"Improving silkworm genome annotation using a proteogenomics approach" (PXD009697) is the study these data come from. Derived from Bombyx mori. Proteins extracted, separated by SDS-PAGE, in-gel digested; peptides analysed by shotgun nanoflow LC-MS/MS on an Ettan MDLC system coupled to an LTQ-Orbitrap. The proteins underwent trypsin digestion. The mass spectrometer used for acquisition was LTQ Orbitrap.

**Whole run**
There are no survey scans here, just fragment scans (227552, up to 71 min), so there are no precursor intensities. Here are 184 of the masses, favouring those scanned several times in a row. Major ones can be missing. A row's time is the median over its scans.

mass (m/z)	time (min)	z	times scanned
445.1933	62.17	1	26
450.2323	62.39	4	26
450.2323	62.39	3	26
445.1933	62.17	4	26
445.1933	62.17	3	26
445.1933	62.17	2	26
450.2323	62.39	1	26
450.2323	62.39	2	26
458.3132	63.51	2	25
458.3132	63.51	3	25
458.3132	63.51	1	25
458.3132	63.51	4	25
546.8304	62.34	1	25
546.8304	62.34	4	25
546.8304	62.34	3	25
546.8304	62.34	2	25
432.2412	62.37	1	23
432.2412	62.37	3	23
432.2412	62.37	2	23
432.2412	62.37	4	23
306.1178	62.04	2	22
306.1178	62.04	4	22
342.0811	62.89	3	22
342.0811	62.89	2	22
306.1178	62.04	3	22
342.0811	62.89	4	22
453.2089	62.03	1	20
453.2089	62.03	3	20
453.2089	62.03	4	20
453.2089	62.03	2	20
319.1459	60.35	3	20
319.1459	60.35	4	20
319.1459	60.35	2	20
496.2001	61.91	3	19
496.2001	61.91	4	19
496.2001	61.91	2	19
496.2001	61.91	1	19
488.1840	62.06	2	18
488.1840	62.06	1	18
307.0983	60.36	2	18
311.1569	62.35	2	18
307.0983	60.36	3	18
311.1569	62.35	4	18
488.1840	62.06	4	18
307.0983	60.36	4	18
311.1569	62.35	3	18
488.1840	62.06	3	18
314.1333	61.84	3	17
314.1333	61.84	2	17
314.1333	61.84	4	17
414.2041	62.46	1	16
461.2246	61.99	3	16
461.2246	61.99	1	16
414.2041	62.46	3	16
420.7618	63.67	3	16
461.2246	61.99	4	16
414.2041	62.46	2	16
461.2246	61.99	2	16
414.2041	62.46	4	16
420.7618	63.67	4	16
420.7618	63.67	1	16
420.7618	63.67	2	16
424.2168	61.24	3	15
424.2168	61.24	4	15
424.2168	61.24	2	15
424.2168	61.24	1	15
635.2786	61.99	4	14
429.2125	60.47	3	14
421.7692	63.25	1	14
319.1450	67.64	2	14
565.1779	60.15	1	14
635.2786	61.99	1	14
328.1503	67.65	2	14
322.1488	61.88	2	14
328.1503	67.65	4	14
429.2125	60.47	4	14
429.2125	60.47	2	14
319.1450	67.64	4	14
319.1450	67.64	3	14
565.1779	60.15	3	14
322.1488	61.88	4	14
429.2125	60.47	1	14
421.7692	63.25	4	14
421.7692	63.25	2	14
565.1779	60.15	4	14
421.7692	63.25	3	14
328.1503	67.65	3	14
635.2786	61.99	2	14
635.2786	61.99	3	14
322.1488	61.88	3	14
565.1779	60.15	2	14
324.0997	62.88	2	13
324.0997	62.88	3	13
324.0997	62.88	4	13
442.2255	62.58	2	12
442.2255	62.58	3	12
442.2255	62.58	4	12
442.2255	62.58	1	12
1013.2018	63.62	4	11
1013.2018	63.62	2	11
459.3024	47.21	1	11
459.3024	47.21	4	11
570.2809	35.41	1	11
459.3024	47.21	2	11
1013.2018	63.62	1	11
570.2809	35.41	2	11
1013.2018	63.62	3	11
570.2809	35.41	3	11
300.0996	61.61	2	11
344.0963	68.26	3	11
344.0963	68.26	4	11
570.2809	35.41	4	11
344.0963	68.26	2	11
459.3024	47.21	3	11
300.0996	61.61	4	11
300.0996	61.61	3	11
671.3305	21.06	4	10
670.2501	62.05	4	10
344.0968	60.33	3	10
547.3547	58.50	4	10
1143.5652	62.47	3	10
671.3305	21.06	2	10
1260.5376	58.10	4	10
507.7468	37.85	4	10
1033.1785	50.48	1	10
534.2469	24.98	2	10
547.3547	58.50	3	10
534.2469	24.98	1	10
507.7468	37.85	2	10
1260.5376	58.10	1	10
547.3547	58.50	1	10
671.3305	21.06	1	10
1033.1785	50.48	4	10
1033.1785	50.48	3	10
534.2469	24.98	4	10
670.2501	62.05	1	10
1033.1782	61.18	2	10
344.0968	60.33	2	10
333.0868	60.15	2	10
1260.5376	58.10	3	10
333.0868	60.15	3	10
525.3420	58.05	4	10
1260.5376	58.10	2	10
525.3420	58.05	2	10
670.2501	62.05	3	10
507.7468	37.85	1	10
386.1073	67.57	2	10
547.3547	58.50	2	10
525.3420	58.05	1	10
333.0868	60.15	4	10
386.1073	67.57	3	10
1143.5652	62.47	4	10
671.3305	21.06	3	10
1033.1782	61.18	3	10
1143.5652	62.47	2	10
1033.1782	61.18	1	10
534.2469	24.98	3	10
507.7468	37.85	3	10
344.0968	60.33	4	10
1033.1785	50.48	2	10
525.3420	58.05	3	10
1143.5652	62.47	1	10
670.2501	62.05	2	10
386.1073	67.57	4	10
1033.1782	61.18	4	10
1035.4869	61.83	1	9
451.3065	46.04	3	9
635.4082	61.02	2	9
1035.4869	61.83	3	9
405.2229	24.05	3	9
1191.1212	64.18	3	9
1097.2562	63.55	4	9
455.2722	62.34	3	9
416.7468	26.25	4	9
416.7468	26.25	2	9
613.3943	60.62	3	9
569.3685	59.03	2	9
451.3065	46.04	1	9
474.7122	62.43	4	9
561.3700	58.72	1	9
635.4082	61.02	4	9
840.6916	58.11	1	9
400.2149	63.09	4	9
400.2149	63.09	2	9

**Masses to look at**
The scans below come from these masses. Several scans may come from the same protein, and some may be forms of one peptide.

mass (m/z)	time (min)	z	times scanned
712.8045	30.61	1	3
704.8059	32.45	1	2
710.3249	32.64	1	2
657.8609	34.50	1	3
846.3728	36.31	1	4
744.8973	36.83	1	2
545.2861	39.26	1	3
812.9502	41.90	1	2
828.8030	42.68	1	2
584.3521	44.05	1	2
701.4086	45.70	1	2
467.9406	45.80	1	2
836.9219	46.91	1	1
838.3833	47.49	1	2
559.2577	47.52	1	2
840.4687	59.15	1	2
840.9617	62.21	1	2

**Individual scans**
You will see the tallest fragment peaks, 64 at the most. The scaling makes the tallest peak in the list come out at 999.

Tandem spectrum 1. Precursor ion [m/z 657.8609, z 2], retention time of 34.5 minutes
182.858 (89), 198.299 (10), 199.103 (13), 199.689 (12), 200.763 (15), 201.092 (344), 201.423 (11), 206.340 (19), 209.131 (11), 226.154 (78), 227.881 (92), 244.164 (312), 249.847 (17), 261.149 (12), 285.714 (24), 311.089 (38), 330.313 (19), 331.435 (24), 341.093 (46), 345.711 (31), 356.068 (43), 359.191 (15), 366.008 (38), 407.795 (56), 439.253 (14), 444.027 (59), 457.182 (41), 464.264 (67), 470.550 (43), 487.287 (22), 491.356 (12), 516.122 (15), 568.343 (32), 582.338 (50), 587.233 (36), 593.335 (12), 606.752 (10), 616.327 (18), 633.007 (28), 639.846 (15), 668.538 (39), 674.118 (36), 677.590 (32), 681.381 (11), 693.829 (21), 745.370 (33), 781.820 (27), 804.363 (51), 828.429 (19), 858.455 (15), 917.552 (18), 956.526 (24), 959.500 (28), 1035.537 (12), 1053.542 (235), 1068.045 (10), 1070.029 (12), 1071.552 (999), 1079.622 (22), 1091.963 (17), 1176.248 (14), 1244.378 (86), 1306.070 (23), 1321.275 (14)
Call: ELLTLEEKDPK
Posterior probability: 0.99
Source protein: Small ribosomal subunit protein uS4 (RpS9, Q5UAN5)
Ion assignments: [(244.16, "y2"), (359.19, "y3"), (487.29, "y4"), (616.33, "y5"), (745.37, "y6"), (858.46, "y7"), (959.50, "y8"), (593.34, "y10++"), (828.43, "b7"), (956.53, "b8"), (1071.55, "b9"), (226.15, "y2-H2O"), (439.25, "b4-H2O"), (681.38, "b6-H2O"), (1053.54, "b9-H2O")]

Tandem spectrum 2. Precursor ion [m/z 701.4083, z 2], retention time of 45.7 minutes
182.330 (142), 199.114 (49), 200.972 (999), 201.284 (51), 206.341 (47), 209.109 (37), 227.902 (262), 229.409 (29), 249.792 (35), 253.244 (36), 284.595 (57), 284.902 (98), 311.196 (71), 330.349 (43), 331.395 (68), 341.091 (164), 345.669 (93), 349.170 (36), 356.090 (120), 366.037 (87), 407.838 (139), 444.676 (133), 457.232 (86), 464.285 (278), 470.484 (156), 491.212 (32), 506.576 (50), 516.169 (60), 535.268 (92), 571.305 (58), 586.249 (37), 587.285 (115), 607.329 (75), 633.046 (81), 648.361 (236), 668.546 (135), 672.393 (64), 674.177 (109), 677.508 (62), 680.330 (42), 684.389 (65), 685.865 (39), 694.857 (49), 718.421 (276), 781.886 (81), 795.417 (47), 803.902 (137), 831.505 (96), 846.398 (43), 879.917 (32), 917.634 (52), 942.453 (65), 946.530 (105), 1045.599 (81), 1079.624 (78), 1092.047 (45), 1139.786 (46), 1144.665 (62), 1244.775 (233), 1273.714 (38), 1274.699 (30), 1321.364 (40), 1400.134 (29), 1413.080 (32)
Call: KQ[+0.9840]VVN[+0.9840]IPSFIVR
Posterior probability: 0.85
Source protein: Small ribosomal subunit protein uS4 (RpS9, Q5UAN5)
Ion assignments: [(718.42, "y6"), (831.51, "y7"), (946.53, "y8"), (1045.60, "y9"), (1144.67, "y10"), (1273.71, "y11"), (571.31, "b5"), (684.39, "b6")]

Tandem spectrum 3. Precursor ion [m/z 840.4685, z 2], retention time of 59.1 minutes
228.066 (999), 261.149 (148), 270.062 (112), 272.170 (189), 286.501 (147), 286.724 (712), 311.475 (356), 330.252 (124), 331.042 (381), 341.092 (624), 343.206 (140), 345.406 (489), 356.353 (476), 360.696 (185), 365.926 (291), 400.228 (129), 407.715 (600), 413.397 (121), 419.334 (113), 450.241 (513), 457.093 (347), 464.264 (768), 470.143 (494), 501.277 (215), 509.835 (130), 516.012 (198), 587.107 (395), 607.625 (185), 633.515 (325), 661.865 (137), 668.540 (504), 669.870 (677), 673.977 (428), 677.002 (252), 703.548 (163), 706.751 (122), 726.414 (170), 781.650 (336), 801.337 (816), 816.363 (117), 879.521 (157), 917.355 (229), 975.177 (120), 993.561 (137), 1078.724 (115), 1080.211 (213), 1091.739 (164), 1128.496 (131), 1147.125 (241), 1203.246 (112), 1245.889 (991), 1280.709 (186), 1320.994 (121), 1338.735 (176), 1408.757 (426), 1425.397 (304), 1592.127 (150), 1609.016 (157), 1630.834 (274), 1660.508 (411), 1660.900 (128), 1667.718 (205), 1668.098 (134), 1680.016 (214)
Call: N[+0.9840]ILPVEVLNSVTGAPR
Posterior probability: 0.75
Source protein: Protein sleepless (A0A8R1WQX7), if the peptide is right
Ion assignments: [(272.17, "y2"), (343.21, "y3"), (400.23, "y4"), (501.28, "y5"), (1338.74, "y13"), (669.87, "y13++"), (726.41, "y14++"), (879.52, "b8"), (993.56, "b9"), (1280.71, "b12"), (1408.76, "b14")]

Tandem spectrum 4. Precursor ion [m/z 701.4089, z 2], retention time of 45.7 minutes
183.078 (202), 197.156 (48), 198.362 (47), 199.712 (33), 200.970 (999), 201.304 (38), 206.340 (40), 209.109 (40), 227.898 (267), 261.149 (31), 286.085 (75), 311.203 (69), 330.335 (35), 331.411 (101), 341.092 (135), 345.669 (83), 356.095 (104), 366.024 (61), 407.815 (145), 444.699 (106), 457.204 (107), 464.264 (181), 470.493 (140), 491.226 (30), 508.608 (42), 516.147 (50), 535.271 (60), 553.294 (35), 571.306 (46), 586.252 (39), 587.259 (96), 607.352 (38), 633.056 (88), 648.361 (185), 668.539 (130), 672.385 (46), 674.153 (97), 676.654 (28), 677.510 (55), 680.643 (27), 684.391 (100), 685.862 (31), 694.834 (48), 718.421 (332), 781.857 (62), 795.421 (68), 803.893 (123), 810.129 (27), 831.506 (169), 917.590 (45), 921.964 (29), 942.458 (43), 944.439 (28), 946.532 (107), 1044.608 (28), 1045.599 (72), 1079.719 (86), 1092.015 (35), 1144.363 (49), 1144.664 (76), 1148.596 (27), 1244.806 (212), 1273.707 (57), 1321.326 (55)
The same precursor as scan 2 and at about the same time. Shared peaks include that scan's b5, b6, y6, y7, y8, y9, y10 and y11.
Call: KQ[+0.9840]VVN[+0.9840]IPSFIVR
Posterior probability: 0.99
Source protein: Small ribosomal subunit protein uS4 (RpS9, Q5UAN5)
Ion assignments: [(718.42, "y6"), (831.51, "y7"), (946.53, "y8"), (1045.60, "y9"), (1144.66, "y10"), (1273.71, "y11"), (571.31, "b5"), (684.39, "b6"), (553.29, "b5-H2O")]

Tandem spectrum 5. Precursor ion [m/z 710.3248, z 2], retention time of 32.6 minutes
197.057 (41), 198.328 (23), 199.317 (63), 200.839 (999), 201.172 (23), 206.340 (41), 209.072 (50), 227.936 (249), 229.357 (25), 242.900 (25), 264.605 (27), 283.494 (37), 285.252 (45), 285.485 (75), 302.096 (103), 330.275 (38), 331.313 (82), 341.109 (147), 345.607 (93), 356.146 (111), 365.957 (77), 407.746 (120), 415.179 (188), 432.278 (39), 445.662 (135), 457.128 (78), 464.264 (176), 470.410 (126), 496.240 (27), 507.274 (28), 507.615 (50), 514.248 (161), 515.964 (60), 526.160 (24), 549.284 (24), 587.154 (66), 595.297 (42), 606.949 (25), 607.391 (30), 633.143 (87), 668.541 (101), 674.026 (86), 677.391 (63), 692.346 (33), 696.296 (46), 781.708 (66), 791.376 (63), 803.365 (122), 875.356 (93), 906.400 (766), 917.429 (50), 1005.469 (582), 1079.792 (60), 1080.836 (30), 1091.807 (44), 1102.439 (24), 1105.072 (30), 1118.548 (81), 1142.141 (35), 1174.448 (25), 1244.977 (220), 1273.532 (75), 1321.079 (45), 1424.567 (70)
Call: DDALVDDDESVVK
Posterior probability: 0.99
Source protein: Translocon-associated protein subunit alpha (778461, A0A8R2QW39)
Ion assignments: [(432.28, "y4"), (791.38, "y7"), (906.40, "y8"), (1005.47, "y9"), (1118.55, "y10"), (595.30, "y11++"), (302.10, "b3"), (415.18, "b4"), (514.25, "b5"), (1273.53, "b12"), (496.24, "b5-H2O")]

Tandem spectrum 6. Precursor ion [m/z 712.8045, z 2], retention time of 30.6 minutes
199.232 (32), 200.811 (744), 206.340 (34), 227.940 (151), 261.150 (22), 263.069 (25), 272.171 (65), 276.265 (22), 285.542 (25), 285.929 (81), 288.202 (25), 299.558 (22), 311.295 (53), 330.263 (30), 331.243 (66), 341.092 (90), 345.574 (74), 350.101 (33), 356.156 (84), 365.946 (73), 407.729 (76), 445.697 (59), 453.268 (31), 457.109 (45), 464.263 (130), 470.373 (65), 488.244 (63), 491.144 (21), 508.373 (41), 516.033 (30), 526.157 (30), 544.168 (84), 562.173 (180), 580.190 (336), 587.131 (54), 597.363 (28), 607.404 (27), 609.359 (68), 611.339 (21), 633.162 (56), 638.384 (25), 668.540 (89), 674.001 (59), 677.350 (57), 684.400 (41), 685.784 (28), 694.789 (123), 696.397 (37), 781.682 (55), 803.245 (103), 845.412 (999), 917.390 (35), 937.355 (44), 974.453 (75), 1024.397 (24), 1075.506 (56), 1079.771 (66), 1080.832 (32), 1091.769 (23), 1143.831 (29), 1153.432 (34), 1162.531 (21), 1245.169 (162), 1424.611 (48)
Call: M[+15.9949]DSTEPPYSEPR
Posterior probability: 0.99
Source protein: Elongation factor 1-alpha (P29520)
Ion assignments: [(272.17, "y2"), (488.24, "y4"), (845.41, "y7"), (974.45, "y8"), (1075.51, "y9"), (1162.53, "y10"), (263.07, "b2"), (350.10, "b3"), (580.19, "b5"), (937.36, "b8"), (1024.40, "b9"), (1153.43, "b10"), (562.17, "b5-H2O")]

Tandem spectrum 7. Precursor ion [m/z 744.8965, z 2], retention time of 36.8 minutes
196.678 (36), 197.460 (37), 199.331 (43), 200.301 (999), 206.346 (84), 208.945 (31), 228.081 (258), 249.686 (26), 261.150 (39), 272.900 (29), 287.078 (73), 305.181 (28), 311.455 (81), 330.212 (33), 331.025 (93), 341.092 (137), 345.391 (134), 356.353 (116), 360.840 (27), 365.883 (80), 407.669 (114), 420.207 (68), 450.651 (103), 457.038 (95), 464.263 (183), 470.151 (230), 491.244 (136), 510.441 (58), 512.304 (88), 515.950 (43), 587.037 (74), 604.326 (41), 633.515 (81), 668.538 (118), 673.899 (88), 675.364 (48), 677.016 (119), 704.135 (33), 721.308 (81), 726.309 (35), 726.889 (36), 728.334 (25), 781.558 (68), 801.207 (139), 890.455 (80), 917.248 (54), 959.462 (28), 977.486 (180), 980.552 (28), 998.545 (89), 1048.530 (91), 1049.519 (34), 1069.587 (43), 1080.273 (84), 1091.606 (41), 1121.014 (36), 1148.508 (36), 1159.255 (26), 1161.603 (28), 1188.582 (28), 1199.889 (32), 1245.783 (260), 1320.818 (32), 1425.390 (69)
Call: VVELASNTAIADSAK
Posterior probability: 0.99
Source protein: Protein sleepless (A0A8R1WQX7)
Ion assignments: [(305.18, "y3"), (420.21, "y4"), (491.24, "y5"), (604.33, "y6"), (675.36, "y7"), (890.46, "y9"), (977.49, "y10"), (1048.53, "y11"), (1161.60, "y12"), (512.30, "b5"), (998.55, "b10"), (1069.59, "b11")]

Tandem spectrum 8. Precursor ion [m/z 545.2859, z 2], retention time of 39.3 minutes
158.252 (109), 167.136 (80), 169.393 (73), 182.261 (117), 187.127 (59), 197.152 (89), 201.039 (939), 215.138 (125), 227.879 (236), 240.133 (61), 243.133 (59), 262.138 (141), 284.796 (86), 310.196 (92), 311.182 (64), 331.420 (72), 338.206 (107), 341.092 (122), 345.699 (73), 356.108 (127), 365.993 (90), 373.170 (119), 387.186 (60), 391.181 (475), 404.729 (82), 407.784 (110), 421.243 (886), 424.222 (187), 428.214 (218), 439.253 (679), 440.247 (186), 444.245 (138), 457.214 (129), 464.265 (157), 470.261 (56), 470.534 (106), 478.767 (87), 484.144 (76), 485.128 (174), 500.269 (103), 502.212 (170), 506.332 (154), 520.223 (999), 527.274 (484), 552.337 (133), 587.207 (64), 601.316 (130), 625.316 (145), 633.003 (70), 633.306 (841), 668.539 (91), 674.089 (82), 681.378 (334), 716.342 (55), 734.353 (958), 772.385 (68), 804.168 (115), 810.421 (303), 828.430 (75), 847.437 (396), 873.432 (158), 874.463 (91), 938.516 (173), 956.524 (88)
Against scan 1, the neutral mass is about 225.15 Da lighter. Shared peaks include scan 1's b7 and b8. Shifted by that mass: that scan's y4 to 262.14 (y2 here), y5 to 391.18 (y3 here), y6 to 520.22 (y4 here), y7 to 633.31 (y5 here), y8 to 734.35 (y6 here).
Call: ELLTLEEKD
Posterior probability: 0.99
Source protein: Small ribosomal subunit protein uS4 (RpS9, Q5UAN5)
Ion assignments: [(262.14, "y2"), (391.18, "y3"), (520.22, "y4"), (633.31, "y5"), (734.35, "y6"), (847.44, "y7"), (424.22, "y7++"), (243.13, "b2"), (828.43, "b7"), (956.52, "b8"), (478.77, "b8++"), (373.17, "y3-H2O"), (502.21, "y4-H2O"), (716.34, "y6-H2O"), (338.21, "b3-H2O"), (439.25, "b4-H2O"), (552.34, "b5-H2O"), (681.38, "b6-H2O"), (810.42, "b7-H2O"), (938.52, "b8-H2O"), (215.14, "a2"), (387.19, "internal EEK"), (500.27, "internal LEEK")]

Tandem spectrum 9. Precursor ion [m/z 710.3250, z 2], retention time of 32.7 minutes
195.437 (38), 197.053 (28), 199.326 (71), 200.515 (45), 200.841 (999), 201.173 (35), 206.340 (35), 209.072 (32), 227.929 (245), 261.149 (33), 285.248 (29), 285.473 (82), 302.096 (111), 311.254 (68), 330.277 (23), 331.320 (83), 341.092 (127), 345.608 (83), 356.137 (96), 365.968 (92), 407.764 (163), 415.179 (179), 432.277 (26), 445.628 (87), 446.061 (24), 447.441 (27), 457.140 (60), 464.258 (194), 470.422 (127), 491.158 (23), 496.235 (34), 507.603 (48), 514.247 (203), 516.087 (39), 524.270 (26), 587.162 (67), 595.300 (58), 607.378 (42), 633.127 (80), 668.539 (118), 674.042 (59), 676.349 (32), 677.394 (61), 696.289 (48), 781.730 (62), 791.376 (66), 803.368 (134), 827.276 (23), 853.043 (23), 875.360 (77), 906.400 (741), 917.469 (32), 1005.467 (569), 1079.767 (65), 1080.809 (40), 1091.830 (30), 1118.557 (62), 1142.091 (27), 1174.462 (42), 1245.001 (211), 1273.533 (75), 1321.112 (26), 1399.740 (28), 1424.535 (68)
Same precursor as scan 5 and at about the same time. Shared peaks include scan 5's b5, b12, y4, y7, y8, y9, y10 and y11++.
Call: DDALVDDDESVVK
Posterior probability: 0.99
Source protein: Translocon-associated protein subunit alpha (778461, A0A8R2QW39)
Ion assignments: [(432.28, "y4"), (676.35, "y6"), (791.38, "y7"), (906.40, "y8"), (1005.47, "y9"), (1118.56, "y10"), (595.30, "y11++"), (302.10, "b3"), (415.18, "b4"), (514.25, "b5"), (1174.46, "b11"), (1273.53, "b12"), (496.24, "b5-H2O")]

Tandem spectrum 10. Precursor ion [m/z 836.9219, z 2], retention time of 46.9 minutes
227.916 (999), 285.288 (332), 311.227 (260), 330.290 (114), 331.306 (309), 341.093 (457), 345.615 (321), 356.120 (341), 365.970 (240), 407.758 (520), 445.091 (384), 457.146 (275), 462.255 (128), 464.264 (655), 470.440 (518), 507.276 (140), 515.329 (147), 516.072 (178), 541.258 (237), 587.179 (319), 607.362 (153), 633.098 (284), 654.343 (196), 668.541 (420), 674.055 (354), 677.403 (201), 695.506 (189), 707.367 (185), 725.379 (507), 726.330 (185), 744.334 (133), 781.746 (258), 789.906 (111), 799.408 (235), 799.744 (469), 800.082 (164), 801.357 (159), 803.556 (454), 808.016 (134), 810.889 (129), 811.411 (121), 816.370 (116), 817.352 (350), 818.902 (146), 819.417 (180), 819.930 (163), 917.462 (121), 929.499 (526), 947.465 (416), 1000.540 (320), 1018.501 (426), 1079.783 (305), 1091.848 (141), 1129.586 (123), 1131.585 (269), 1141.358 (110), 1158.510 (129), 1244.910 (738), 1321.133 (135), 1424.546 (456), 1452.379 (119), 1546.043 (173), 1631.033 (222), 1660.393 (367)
Call: TLEEAQ[+0.9840]AGDQ[+0.9840]LGALVR
Posterior probability: 0.75
Source protein: Elongation factor Tu (692807, Q2F6A6), if the peptide is right
Ion assignments: [(515.33, "y5"), (929.50, "y9"), (1000.54, "y10"), (1129.59, "y11"), (744.33, "b7"), (801.36, "b8"), (1158.51, "b11"), (726.33, "b7-H2O")]

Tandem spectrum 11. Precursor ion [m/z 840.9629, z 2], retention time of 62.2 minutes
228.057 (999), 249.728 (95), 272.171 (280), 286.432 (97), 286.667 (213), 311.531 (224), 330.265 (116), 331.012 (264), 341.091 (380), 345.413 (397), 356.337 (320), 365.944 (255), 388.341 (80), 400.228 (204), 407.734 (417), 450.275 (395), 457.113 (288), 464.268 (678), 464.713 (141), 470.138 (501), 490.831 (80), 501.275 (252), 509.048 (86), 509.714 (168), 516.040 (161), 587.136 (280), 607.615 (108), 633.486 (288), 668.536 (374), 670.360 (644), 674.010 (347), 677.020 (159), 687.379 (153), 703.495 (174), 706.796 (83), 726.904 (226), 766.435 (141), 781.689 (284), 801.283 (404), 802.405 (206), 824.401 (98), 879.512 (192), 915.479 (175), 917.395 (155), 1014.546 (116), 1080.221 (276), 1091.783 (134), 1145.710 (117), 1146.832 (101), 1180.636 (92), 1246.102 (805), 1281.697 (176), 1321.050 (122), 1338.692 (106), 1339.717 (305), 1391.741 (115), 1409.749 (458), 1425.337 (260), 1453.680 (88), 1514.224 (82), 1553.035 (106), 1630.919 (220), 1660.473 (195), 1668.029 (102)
Call: N[+0.9840]ILPVEVLN[+0.9840]SVTGAPR
Posterior probability: 0.98
Source protein: Protein sleepless (A0A8R1WQX7)
Ion assignments: [(272.17, "y2"), (400.23, "y4"), (501.28, "y5"), (687.38, "y7"), (802.41, "y8"), (915.48, "y9"), (1014.55, "y10"), (1339.72, "y13"), (670.36, "y13++"), (726.90, "y14++"), (766.44, "b7"), (879.51, "b8"), (1180.64, "b11"), (1281.70, "b12"), (1338.69, "b13"), (1409.75, "b14"), (1391.74, "b14-H2O")]

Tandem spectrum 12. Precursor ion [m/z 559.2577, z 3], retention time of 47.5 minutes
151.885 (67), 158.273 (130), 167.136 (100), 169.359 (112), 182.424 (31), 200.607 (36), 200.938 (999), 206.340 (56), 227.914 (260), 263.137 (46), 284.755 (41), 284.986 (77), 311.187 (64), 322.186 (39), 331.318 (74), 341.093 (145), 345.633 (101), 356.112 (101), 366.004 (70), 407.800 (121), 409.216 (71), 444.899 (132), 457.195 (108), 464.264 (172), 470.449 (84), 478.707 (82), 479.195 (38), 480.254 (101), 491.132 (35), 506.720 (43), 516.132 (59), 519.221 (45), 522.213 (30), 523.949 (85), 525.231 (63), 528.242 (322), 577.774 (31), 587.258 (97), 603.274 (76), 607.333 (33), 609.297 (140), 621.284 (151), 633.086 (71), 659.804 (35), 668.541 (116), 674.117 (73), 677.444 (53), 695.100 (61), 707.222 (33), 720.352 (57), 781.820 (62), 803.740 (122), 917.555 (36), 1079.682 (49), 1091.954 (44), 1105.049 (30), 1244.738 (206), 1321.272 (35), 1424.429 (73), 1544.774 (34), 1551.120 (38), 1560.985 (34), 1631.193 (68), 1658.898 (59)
Call: GSVDYVVESMEASFR
Posterior probability: 0.99
Source protein: Translocon-associated protein subunit alpha (778461, A0A8R2QW39)
Ion assignments: [(322.19, "y2"), (409.22, "y3"), (480.25, "y4"), (609.30, "y5"), (478.71, "y8++"), (528.24, "y9++"), (577.77, "y10++"), (522.21, "b5"), (621.28, "b6"), (720.35, "b7"), (603.27, "b6-H2O")]

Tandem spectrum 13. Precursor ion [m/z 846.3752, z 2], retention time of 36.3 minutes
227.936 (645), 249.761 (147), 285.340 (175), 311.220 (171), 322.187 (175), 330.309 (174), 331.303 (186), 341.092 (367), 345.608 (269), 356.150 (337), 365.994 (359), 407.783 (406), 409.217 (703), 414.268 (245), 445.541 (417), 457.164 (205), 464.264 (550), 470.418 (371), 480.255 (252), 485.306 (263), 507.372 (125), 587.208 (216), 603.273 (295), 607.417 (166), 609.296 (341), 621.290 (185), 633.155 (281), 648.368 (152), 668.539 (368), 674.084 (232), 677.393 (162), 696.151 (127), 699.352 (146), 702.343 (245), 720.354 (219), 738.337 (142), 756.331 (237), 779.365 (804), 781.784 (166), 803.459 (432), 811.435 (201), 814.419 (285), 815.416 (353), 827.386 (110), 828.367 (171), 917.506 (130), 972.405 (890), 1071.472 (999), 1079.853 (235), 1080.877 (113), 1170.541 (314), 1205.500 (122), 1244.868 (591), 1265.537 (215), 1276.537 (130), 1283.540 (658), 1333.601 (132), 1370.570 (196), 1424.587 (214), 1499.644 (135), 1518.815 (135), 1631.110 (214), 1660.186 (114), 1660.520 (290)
Against scan 12, the neutral mass is about 15.98 Da heavier. Shared peaks include that scan's b6, b7, y2, y3, y4 and y5.
Call: GSVDYVVESM[+15.9949]EASFR
Posterior probability: 0.90
Source protein: Translocon-associated protein subunit alpha (778461, A0A8R2QW39)
Ion assignments: [(322.19, "y2"), (409.22, "y3"), (480.26, "y4"), (609.30, "y5"), (756.33, "y6"), (972.41, "y8"), (1071.47, "y9"), (1170.54, "y10"), (1333.60, "y11"), (621.29, "b6"), (720.35, "b7"), (1283.54, "b12"), (1370.57, "b13"), (779.37, "y7-CH4SO"), (603.27, "b6-H2O"), (702.34, "b7-H2O"), (1265.54, "b12-H2O")]

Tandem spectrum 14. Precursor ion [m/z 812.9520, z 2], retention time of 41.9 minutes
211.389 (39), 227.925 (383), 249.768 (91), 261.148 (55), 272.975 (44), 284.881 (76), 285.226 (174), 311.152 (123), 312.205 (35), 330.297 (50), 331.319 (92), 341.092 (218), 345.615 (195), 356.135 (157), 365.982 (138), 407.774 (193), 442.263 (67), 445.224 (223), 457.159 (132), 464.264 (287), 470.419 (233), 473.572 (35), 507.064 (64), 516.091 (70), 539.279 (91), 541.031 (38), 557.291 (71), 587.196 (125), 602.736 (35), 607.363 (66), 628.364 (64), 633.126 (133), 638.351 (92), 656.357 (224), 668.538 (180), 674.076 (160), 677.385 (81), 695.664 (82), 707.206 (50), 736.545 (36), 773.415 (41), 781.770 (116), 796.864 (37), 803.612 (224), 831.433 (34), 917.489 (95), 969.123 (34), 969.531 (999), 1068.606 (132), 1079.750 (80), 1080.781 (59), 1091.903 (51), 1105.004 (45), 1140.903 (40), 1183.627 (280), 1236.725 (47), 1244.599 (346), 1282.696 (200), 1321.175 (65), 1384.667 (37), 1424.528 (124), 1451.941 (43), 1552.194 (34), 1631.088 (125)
Call: TGAIVDVPVGEQ[+0.9840]ILGR
Posterior probability: 0.75
Source protein: ATP synthase subunit alpha (692926, Q2F5T3), if the peptide is right
Ion assignments: [(773.42, "y7"), (969.53, "y9"), (1068.61, "y10"), (1183.63, "y11"), (1282.70, "y12"), (442.26, "b5"), (557.29, "b6"), (656.36, "b7"), (539.28, "b6-H2O"), (638.35, "b7-H2O"), (628.36, "a7")]

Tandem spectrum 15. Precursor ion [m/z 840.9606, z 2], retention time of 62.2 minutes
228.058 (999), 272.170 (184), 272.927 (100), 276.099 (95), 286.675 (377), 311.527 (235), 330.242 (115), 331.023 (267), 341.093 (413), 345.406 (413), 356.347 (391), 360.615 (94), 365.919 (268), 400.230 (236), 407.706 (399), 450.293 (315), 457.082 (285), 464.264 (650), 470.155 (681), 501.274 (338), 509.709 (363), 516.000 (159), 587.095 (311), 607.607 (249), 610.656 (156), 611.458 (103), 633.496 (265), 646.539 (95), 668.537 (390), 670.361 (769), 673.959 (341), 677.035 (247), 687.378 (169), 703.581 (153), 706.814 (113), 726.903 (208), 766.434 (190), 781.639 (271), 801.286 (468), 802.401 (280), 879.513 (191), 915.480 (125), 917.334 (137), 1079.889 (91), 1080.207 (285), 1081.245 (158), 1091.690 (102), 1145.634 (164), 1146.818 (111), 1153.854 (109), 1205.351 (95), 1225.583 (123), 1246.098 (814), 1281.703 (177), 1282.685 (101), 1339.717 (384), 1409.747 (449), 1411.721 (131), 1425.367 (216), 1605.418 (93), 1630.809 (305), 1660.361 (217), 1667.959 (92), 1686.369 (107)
The same precursor as scan 11 and at about the same time. The peaks in common include scan 11's y4, y5, y7, y8, y9, y13, y13++ and y14++.
Call: N[+0.9840]ILPVEVLN[+0.9840]SVTGAPR
Posterior probability: 0.95
Source protein: Protein sleepless (A0A8R1WQX7)
Ion assignments: [(272.17, "y2"), (400.23, "y4"), (501.27, "y5"), (687.38, "y7"), (802.40, "y8"), (915.48, "y9"), (1339.72, "y13"), (670.36, "y13++"), (726.90, "y14++"), (766.43, "b7"), (879.51, "b8"), (1281.70, "b12"), (1409.75, "b14")]

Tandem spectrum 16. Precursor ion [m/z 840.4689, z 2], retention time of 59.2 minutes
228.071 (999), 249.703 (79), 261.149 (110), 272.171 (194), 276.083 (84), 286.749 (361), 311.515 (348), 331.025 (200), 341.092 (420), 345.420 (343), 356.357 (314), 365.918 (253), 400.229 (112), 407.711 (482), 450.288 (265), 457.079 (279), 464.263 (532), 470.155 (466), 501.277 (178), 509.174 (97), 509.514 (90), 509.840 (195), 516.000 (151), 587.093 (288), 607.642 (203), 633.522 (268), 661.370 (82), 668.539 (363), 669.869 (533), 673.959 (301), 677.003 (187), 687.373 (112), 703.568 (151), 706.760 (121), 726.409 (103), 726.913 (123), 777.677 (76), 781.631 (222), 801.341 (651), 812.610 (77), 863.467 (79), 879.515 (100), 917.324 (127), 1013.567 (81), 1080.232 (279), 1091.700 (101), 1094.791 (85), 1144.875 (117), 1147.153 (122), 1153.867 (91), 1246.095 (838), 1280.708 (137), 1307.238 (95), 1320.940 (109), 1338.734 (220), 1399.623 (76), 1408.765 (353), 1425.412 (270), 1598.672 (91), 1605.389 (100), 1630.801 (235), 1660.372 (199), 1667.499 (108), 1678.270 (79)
Against scan 15, this peptide measures about 0.98 Da lighter. Recurring here: scan 15's b8, y2, y4, y5 and y7. Moved by the same mass, divided by the ion's charge: that scan's b12 to 1280.71, b14 to 1408.77, y13 to 1338.73, y13++ to 669.87, y14++ to 726.41.
Call: N[+0.9840]ILPVEVLNSVTGAPR
Posterior probability: 0.95
Source protein: Protein sleepless (A0A8R1WQX7)
Ion assignments: [(272.17, "y2"), (400.23, "y4"), (501.28, "y5"), (687.37, "y7"), (1013.57, "y10"), (1338.73, "y13"), (669.87, "y13++"), (726.41, "y14++"), (879.52, "b8"), (1280.71, "b12"), (1408.77, "b14"), (726.91, "y14++ isotope")]

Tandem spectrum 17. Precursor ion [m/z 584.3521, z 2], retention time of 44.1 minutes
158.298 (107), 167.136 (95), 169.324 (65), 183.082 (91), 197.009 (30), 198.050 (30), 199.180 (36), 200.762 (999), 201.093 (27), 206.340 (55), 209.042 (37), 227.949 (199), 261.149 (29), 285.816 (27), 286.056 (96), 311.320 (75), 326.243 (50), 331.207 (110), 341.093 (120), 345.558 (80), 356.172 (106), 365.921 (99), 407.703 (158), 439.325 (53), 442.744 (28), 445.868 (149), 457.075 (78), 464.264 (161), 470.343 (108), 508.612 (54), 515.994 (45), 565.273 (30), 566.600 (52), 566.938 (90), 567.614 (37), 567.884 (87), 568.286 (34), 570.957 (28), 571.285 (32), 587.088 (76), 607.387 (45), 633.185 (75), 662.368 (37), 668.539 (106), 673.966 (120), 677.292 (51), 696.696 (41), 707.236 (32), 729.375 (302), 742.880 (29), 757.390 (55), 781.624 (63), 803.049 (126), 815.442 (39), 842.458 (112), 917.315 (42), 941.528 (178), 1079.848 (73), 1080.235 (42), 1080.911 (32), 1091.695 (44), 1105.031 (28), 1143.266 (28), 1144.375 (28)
Call: LLVLPIEGEGK
Posterior probability: 0.90
Source protein: Juvenile hormone binding protein (an0128, Q402D8)
Ion assignments: [(729.38, "y7"), (842.46, "y8"), (941.53, "y9"), (326.24, "b3"), (439.33, "b4"), (199.18, "a2")]

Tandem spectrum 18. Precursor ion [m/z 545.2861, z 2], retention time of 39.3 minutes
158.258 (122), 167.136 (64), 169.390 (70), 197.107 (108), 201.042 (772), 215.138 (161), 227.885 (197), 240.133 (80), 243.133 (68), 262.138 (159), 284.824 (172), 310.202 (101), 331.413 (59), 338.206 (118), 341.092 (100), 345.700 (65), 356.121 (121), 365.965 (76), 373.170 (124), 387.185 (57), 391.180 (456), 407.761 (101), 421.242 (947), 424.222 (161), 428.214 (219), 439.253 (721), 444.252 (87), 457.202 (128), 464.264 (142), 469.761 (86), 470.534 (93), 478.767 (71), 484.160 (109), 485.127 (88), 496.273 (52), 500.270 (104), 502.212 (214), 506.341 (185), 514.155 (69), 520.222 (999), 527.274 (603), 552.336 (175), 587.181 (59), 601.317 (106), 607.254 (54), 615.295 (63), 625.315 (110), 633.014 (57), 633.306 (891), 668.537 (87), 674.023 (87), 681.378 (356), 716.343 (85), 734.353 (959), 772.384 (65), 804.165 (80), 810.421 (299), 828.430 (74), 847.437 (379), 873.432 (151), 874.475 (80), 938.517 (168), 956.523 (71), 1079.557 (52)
The same precursor as scan 8 and at about the same time. Shared peaks include scan 8's b8++, y2, y3, y4, y5, y6, y7 and y7++.
Call: ELLTLEEKD
Posterior probability: 0.99
Source protein: Small ribosomal subunit protein uS4 (RpS9, Q5UAN5)
Ion assignments: [(262.14, "y2"), (391.18, "y3"), (520.22, "y4"), (633.31, "y5"), (734.35, "y6"), (847.44, "y7"), (424.22, "y7++"), (243.13, "b2"), (828.43, "b7"), (956.52, "b8"), (478.77, "b8++"), (373.17, "y3-H2O"), (502.21, "y4-H2O"), (615.30, "y5-H2O"), (716.34, "y6-H2O"), (338.21, "b3-H2O"), (439.25, "b4-H2O"), (552.34, "b5-H2O"), (681.38, "b6-H2O"), (810.42, "b7-H2O"), (938.52, "b8-H2O"), (469.76, "b8-H2O++"), (215.14, "a2"), (387.19, "internal EEK"), (500.27, "internal LEEK")]

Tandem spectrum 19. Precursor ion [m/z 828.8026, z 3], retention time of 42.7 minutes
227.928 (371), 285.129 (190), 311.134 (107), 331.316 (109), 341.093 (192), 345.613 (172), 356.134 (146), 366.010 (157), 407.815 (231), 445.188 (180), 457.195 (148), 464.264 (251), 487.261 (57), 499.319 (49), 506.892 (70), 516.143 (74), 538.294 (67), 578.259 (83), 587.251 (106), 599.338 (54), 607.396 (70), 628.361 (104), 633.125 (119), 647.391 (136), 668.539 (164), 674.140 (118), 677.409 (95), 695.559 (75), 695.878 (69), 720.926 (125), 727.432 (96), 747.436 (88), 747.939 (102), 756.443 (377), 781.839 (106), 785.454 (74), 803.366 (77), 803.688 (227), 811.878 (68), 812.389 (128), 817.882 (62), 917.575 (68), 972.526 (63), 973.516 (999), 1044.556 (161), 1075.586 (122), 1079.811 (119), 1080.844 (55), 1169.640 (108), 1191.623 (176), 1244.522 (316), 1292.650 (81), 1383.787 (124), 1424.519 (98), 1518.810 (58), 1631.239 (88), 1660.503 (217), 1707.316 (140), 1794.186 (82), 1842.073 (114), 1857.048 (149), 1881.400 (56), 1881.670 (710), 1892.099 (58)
Call: unidentified

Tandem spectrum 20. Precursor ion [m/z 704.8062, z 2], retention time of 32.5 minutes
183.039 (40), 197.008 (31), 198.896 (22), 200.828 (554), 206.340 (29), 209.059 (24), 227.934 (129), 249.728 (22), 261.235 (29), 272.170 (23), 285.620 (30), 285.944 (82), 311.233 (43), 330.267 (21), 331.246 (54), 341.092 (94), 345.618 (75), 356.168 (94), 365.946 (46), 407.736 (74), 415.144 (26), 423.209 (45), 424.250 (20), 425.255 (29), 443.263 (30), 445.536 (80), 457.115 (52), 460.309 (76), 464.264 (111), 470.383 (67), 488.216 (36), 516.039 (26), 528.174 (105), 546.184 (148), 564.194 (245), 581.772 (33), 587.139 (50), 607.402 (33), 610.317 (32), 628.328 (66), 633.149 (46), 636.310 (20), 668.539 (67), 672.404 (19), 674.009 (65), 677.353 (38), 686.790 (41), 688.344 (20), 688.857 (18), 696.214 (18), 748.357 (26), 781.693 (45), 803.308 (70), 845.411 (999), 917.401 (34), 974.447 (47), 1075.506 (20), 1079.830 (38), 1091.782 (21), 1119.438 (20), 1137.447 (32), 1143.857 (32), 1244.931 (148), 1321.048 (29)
Compared with scan 6, the neutral mass is about 16.00 Da lighter. The peaks in common include scan 6's y2, y7, y8 and y9. Moved by the same mass: scan 6's b5 to 564.19, b10 to 1137.45.
Call: MDSTEPPYSEPR
Posterior probability: 0.99
Source protein: Elongation factor 1-alpha (P29520)
Ion assignments: [(272.17, "y2"), (748.36, "y6"), (845.41, "y7"), (423.21, "y7++"), (974.45, "y8"), (1075.51, "y9"), (581.77, "y10++"), (564.19, "b5"), (1137.45, "b10"), (546.18, "b5-H2O"), (1119.44, "b10-H2O")]

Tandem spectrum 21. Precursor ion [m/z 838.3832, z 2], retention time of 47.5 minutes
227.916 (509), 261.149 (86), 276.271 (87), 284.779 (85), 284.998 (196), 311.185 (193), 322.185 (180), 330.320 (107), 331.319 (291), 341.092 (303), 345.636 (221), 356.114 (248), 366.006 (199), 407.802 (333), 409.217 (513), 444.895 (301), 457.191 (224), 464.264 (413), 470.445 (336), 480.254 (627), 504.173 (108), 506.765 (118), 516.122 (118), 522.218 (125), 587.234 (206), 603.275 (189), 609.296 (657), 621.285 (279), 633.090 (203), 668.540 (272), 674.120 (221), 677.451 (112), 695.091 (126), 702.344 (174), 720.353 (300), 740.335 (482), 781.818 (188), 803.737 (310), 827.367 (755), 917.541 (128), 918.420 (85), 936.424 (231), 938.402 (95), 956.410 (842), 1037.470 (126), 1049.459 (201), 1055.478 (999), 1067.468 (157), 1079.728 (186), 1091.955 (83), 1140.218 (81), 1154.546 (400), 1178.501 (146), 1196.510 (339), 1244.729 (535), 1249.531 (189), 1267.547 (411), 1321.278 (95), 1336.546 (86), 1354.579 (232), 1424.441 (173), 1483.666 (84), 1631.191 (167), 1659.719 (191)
Same neutral mass as scan 12, at another charge and at about the same time. Recurring here: that scan's b5, b6, b7, y2, y3, y4 and y5.
Call: GSVDYVVESMEASFR
Posterior probability: 0.99
Source protein: Translocon-associated protein subunit alpha (778461, A0A8R2QW39)
Ion assignments: [(322.19, "y2"), (409.22, "y3"), (480.25, "y4"), (609.30, "y5"), (740.34, "y6"), (827.37, "y7"), (956.41, "y8"), (1055.48, "y9"), (1154.55, "y10"), (522.22, "b5"), (621.29, "b6"), (720.35, "b7"), (936.42, "b9"), (1067.47, "b10"), (1196.51, "b11"), (1267.55, "b12"), (1354.58, "b13"), (938.40, "y8-H2O"), (1037.47, "y9-H2O"), (603.28, "b6-H2O"), (702.34, "b7-H2O"), (918.42, "b9-H2O"), (1049.46, "b10-H2O"), (1178.50, "b11-H2O"), (1249.53, "b12-H2O")]

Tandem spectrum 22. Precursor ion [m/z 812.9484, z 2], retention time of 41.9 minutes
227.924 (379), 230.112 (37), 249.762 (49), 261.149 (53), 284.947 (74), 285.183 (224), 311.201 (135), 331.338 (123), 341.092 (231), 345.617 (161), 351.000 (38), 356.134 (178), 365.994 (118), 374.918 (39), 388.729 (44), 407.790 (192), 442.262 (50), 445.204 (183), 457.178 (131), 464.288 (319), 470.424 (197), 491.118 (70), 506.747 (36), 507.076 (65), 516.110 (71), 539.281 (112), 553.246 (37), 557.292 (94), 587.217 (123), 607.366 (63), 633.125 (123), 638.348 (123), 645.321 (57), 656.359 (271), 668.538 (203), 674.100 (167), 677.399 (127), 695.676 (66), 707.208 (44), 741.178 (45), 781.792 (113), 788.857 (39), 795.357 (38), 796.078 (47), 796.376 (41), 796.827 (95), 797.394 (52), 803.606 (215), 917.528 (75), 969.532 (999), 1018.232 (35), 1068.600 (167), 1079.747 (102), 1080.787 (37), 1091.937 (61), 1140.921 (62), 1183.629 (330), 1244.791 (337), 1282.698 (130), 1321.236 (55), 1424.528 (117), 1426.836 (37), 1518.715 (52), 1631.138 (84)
Call: TGAIVDVPVGEQ[+0.9840]ILGR
Posterior probability: 0.80
Source protein: ATP synthase subunit alpha (692926, Q2F5T3), if the peptide is right
Ion assignments: [(969.53, "y9"), (1068.60, "y10"), (1183.63, "y11"), (1282.70, "y12"), (230.11, "b3"), (442.26, "b5"), (557.29, "b6"), (656.36, "b7"), (539.28, "b6-H2O"), (638.35, "b7-H2O")]

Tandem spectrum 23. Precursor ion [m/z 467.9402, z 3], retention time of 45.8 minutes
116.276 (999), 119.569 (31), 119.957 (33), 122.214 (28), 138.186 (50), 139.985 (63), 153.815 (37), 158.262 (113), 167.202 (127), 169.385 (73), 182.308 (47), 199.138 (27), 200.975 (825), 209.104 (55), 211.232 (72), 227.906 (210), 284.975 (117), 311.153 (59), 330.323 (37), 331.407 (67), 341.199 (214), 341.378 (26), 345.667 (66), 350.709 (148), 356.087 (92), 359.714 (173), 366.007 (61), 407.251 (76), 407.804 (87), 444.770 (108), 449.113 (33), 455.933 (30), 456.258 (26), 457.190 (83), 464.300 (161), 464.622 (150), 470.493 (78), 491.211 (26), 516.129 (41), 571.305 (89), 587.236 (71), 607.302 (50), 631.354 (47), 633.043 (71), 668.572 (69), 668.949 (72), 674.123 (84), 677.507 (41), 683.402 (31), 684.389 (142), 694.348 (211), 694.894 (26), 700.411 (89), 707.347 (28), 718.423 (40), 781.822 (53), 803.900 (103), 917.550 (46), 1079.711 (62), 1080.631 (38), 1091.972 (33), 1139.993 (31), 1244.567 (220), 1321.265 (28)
Call: not identified

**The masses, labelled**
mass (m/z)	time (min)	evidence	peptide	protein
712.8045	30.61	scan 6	M[+15.9949]DSTEPPYSEPR	Elongation factor 1-alpha (P29520)
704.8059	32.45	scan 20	MDSTEPPYSEPR	Elongation factor 1-alpha (P29520)
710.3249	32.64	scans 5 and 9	DDALVDDDESVVK	Translocon-associated protein subunit alpha (A0A8R2QW39)
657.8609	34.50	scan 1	ELLTLEEKDPK	RpS9
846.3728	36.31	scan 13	GSVDYVVESM[+15.9949]EASFR	Translocon-associated protein subunit alpha (A0A8R2QW39)
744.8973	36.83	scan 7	VVELASNTAIADSAK	Protein sleepless (A0A8R1WQX7)
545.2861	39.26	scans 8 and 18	ELLTLEEKD	RpS9
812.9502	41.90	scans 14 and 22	TGAIVDVPVGEQ[+0.9840]ILGR (uncertain)	ATP synthase subunit alpha (Q2F5T3), if the peptide is right
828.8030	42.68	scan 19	unlabelled	-
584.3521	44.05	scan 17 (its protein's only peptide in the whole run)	LLVLPIEGEGK	Juvenile hormone binding protein (Q402D8) (rests on one peptide)
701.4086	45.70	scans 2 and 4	KQ[+0.9840]VVN[+0.9840]IPSFIVR	RpS9
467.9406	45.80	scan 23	unlabelled	-
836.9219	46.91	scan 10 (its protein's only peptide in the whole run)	TLEEAQ[+0.9840]AGDQ[+0.9840]LGALVR (uncertain)	Elongation factor Tu (Q2F6A6), if the peptide is right (rests on one peptide)
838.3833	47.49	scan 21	GSVDYVVESMEASFR	Translocon-associated protein subunit alpha (A0A8R2QW39)
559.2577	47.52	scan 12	GSVDYVVESMEASFR	Translocon-associated protein subunit alpha (A0A8R2QW39)
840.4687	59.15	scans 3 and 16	N[+0.9840]ILPVEVLNSVTGAPR	Protein sleepless (A0A8R1WQX7)
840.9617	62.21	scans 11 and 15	N[+0.9840]ILPVEVLN[+0.9840]SVTGAPR	Protein sleepless (A0A8R1WQX7)

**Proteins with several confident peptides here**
- Scans 1, 2, 4, 8 and 18: 3 peptides of Small ribosomal subunit protein uS4 (RpS9, Q5UAN5). These scans cover residues 60-70 and 140-151 of its 194 residues.
- Scans 5, 9, 12, 13 and 21: 2 peptides of Translocon-associated protein subunit alpha (778461, A0A8R2QW39). These scans cover residues 48-60 and 101-115 of its 287 residues.
- Scans 7, 11, 15 and 16: 2 peptides of Protein sleepless (A0A8R1WQX7). These scans cover residues 111-126 and 156-170 of its 208 residues. Scan 3 may belong here too.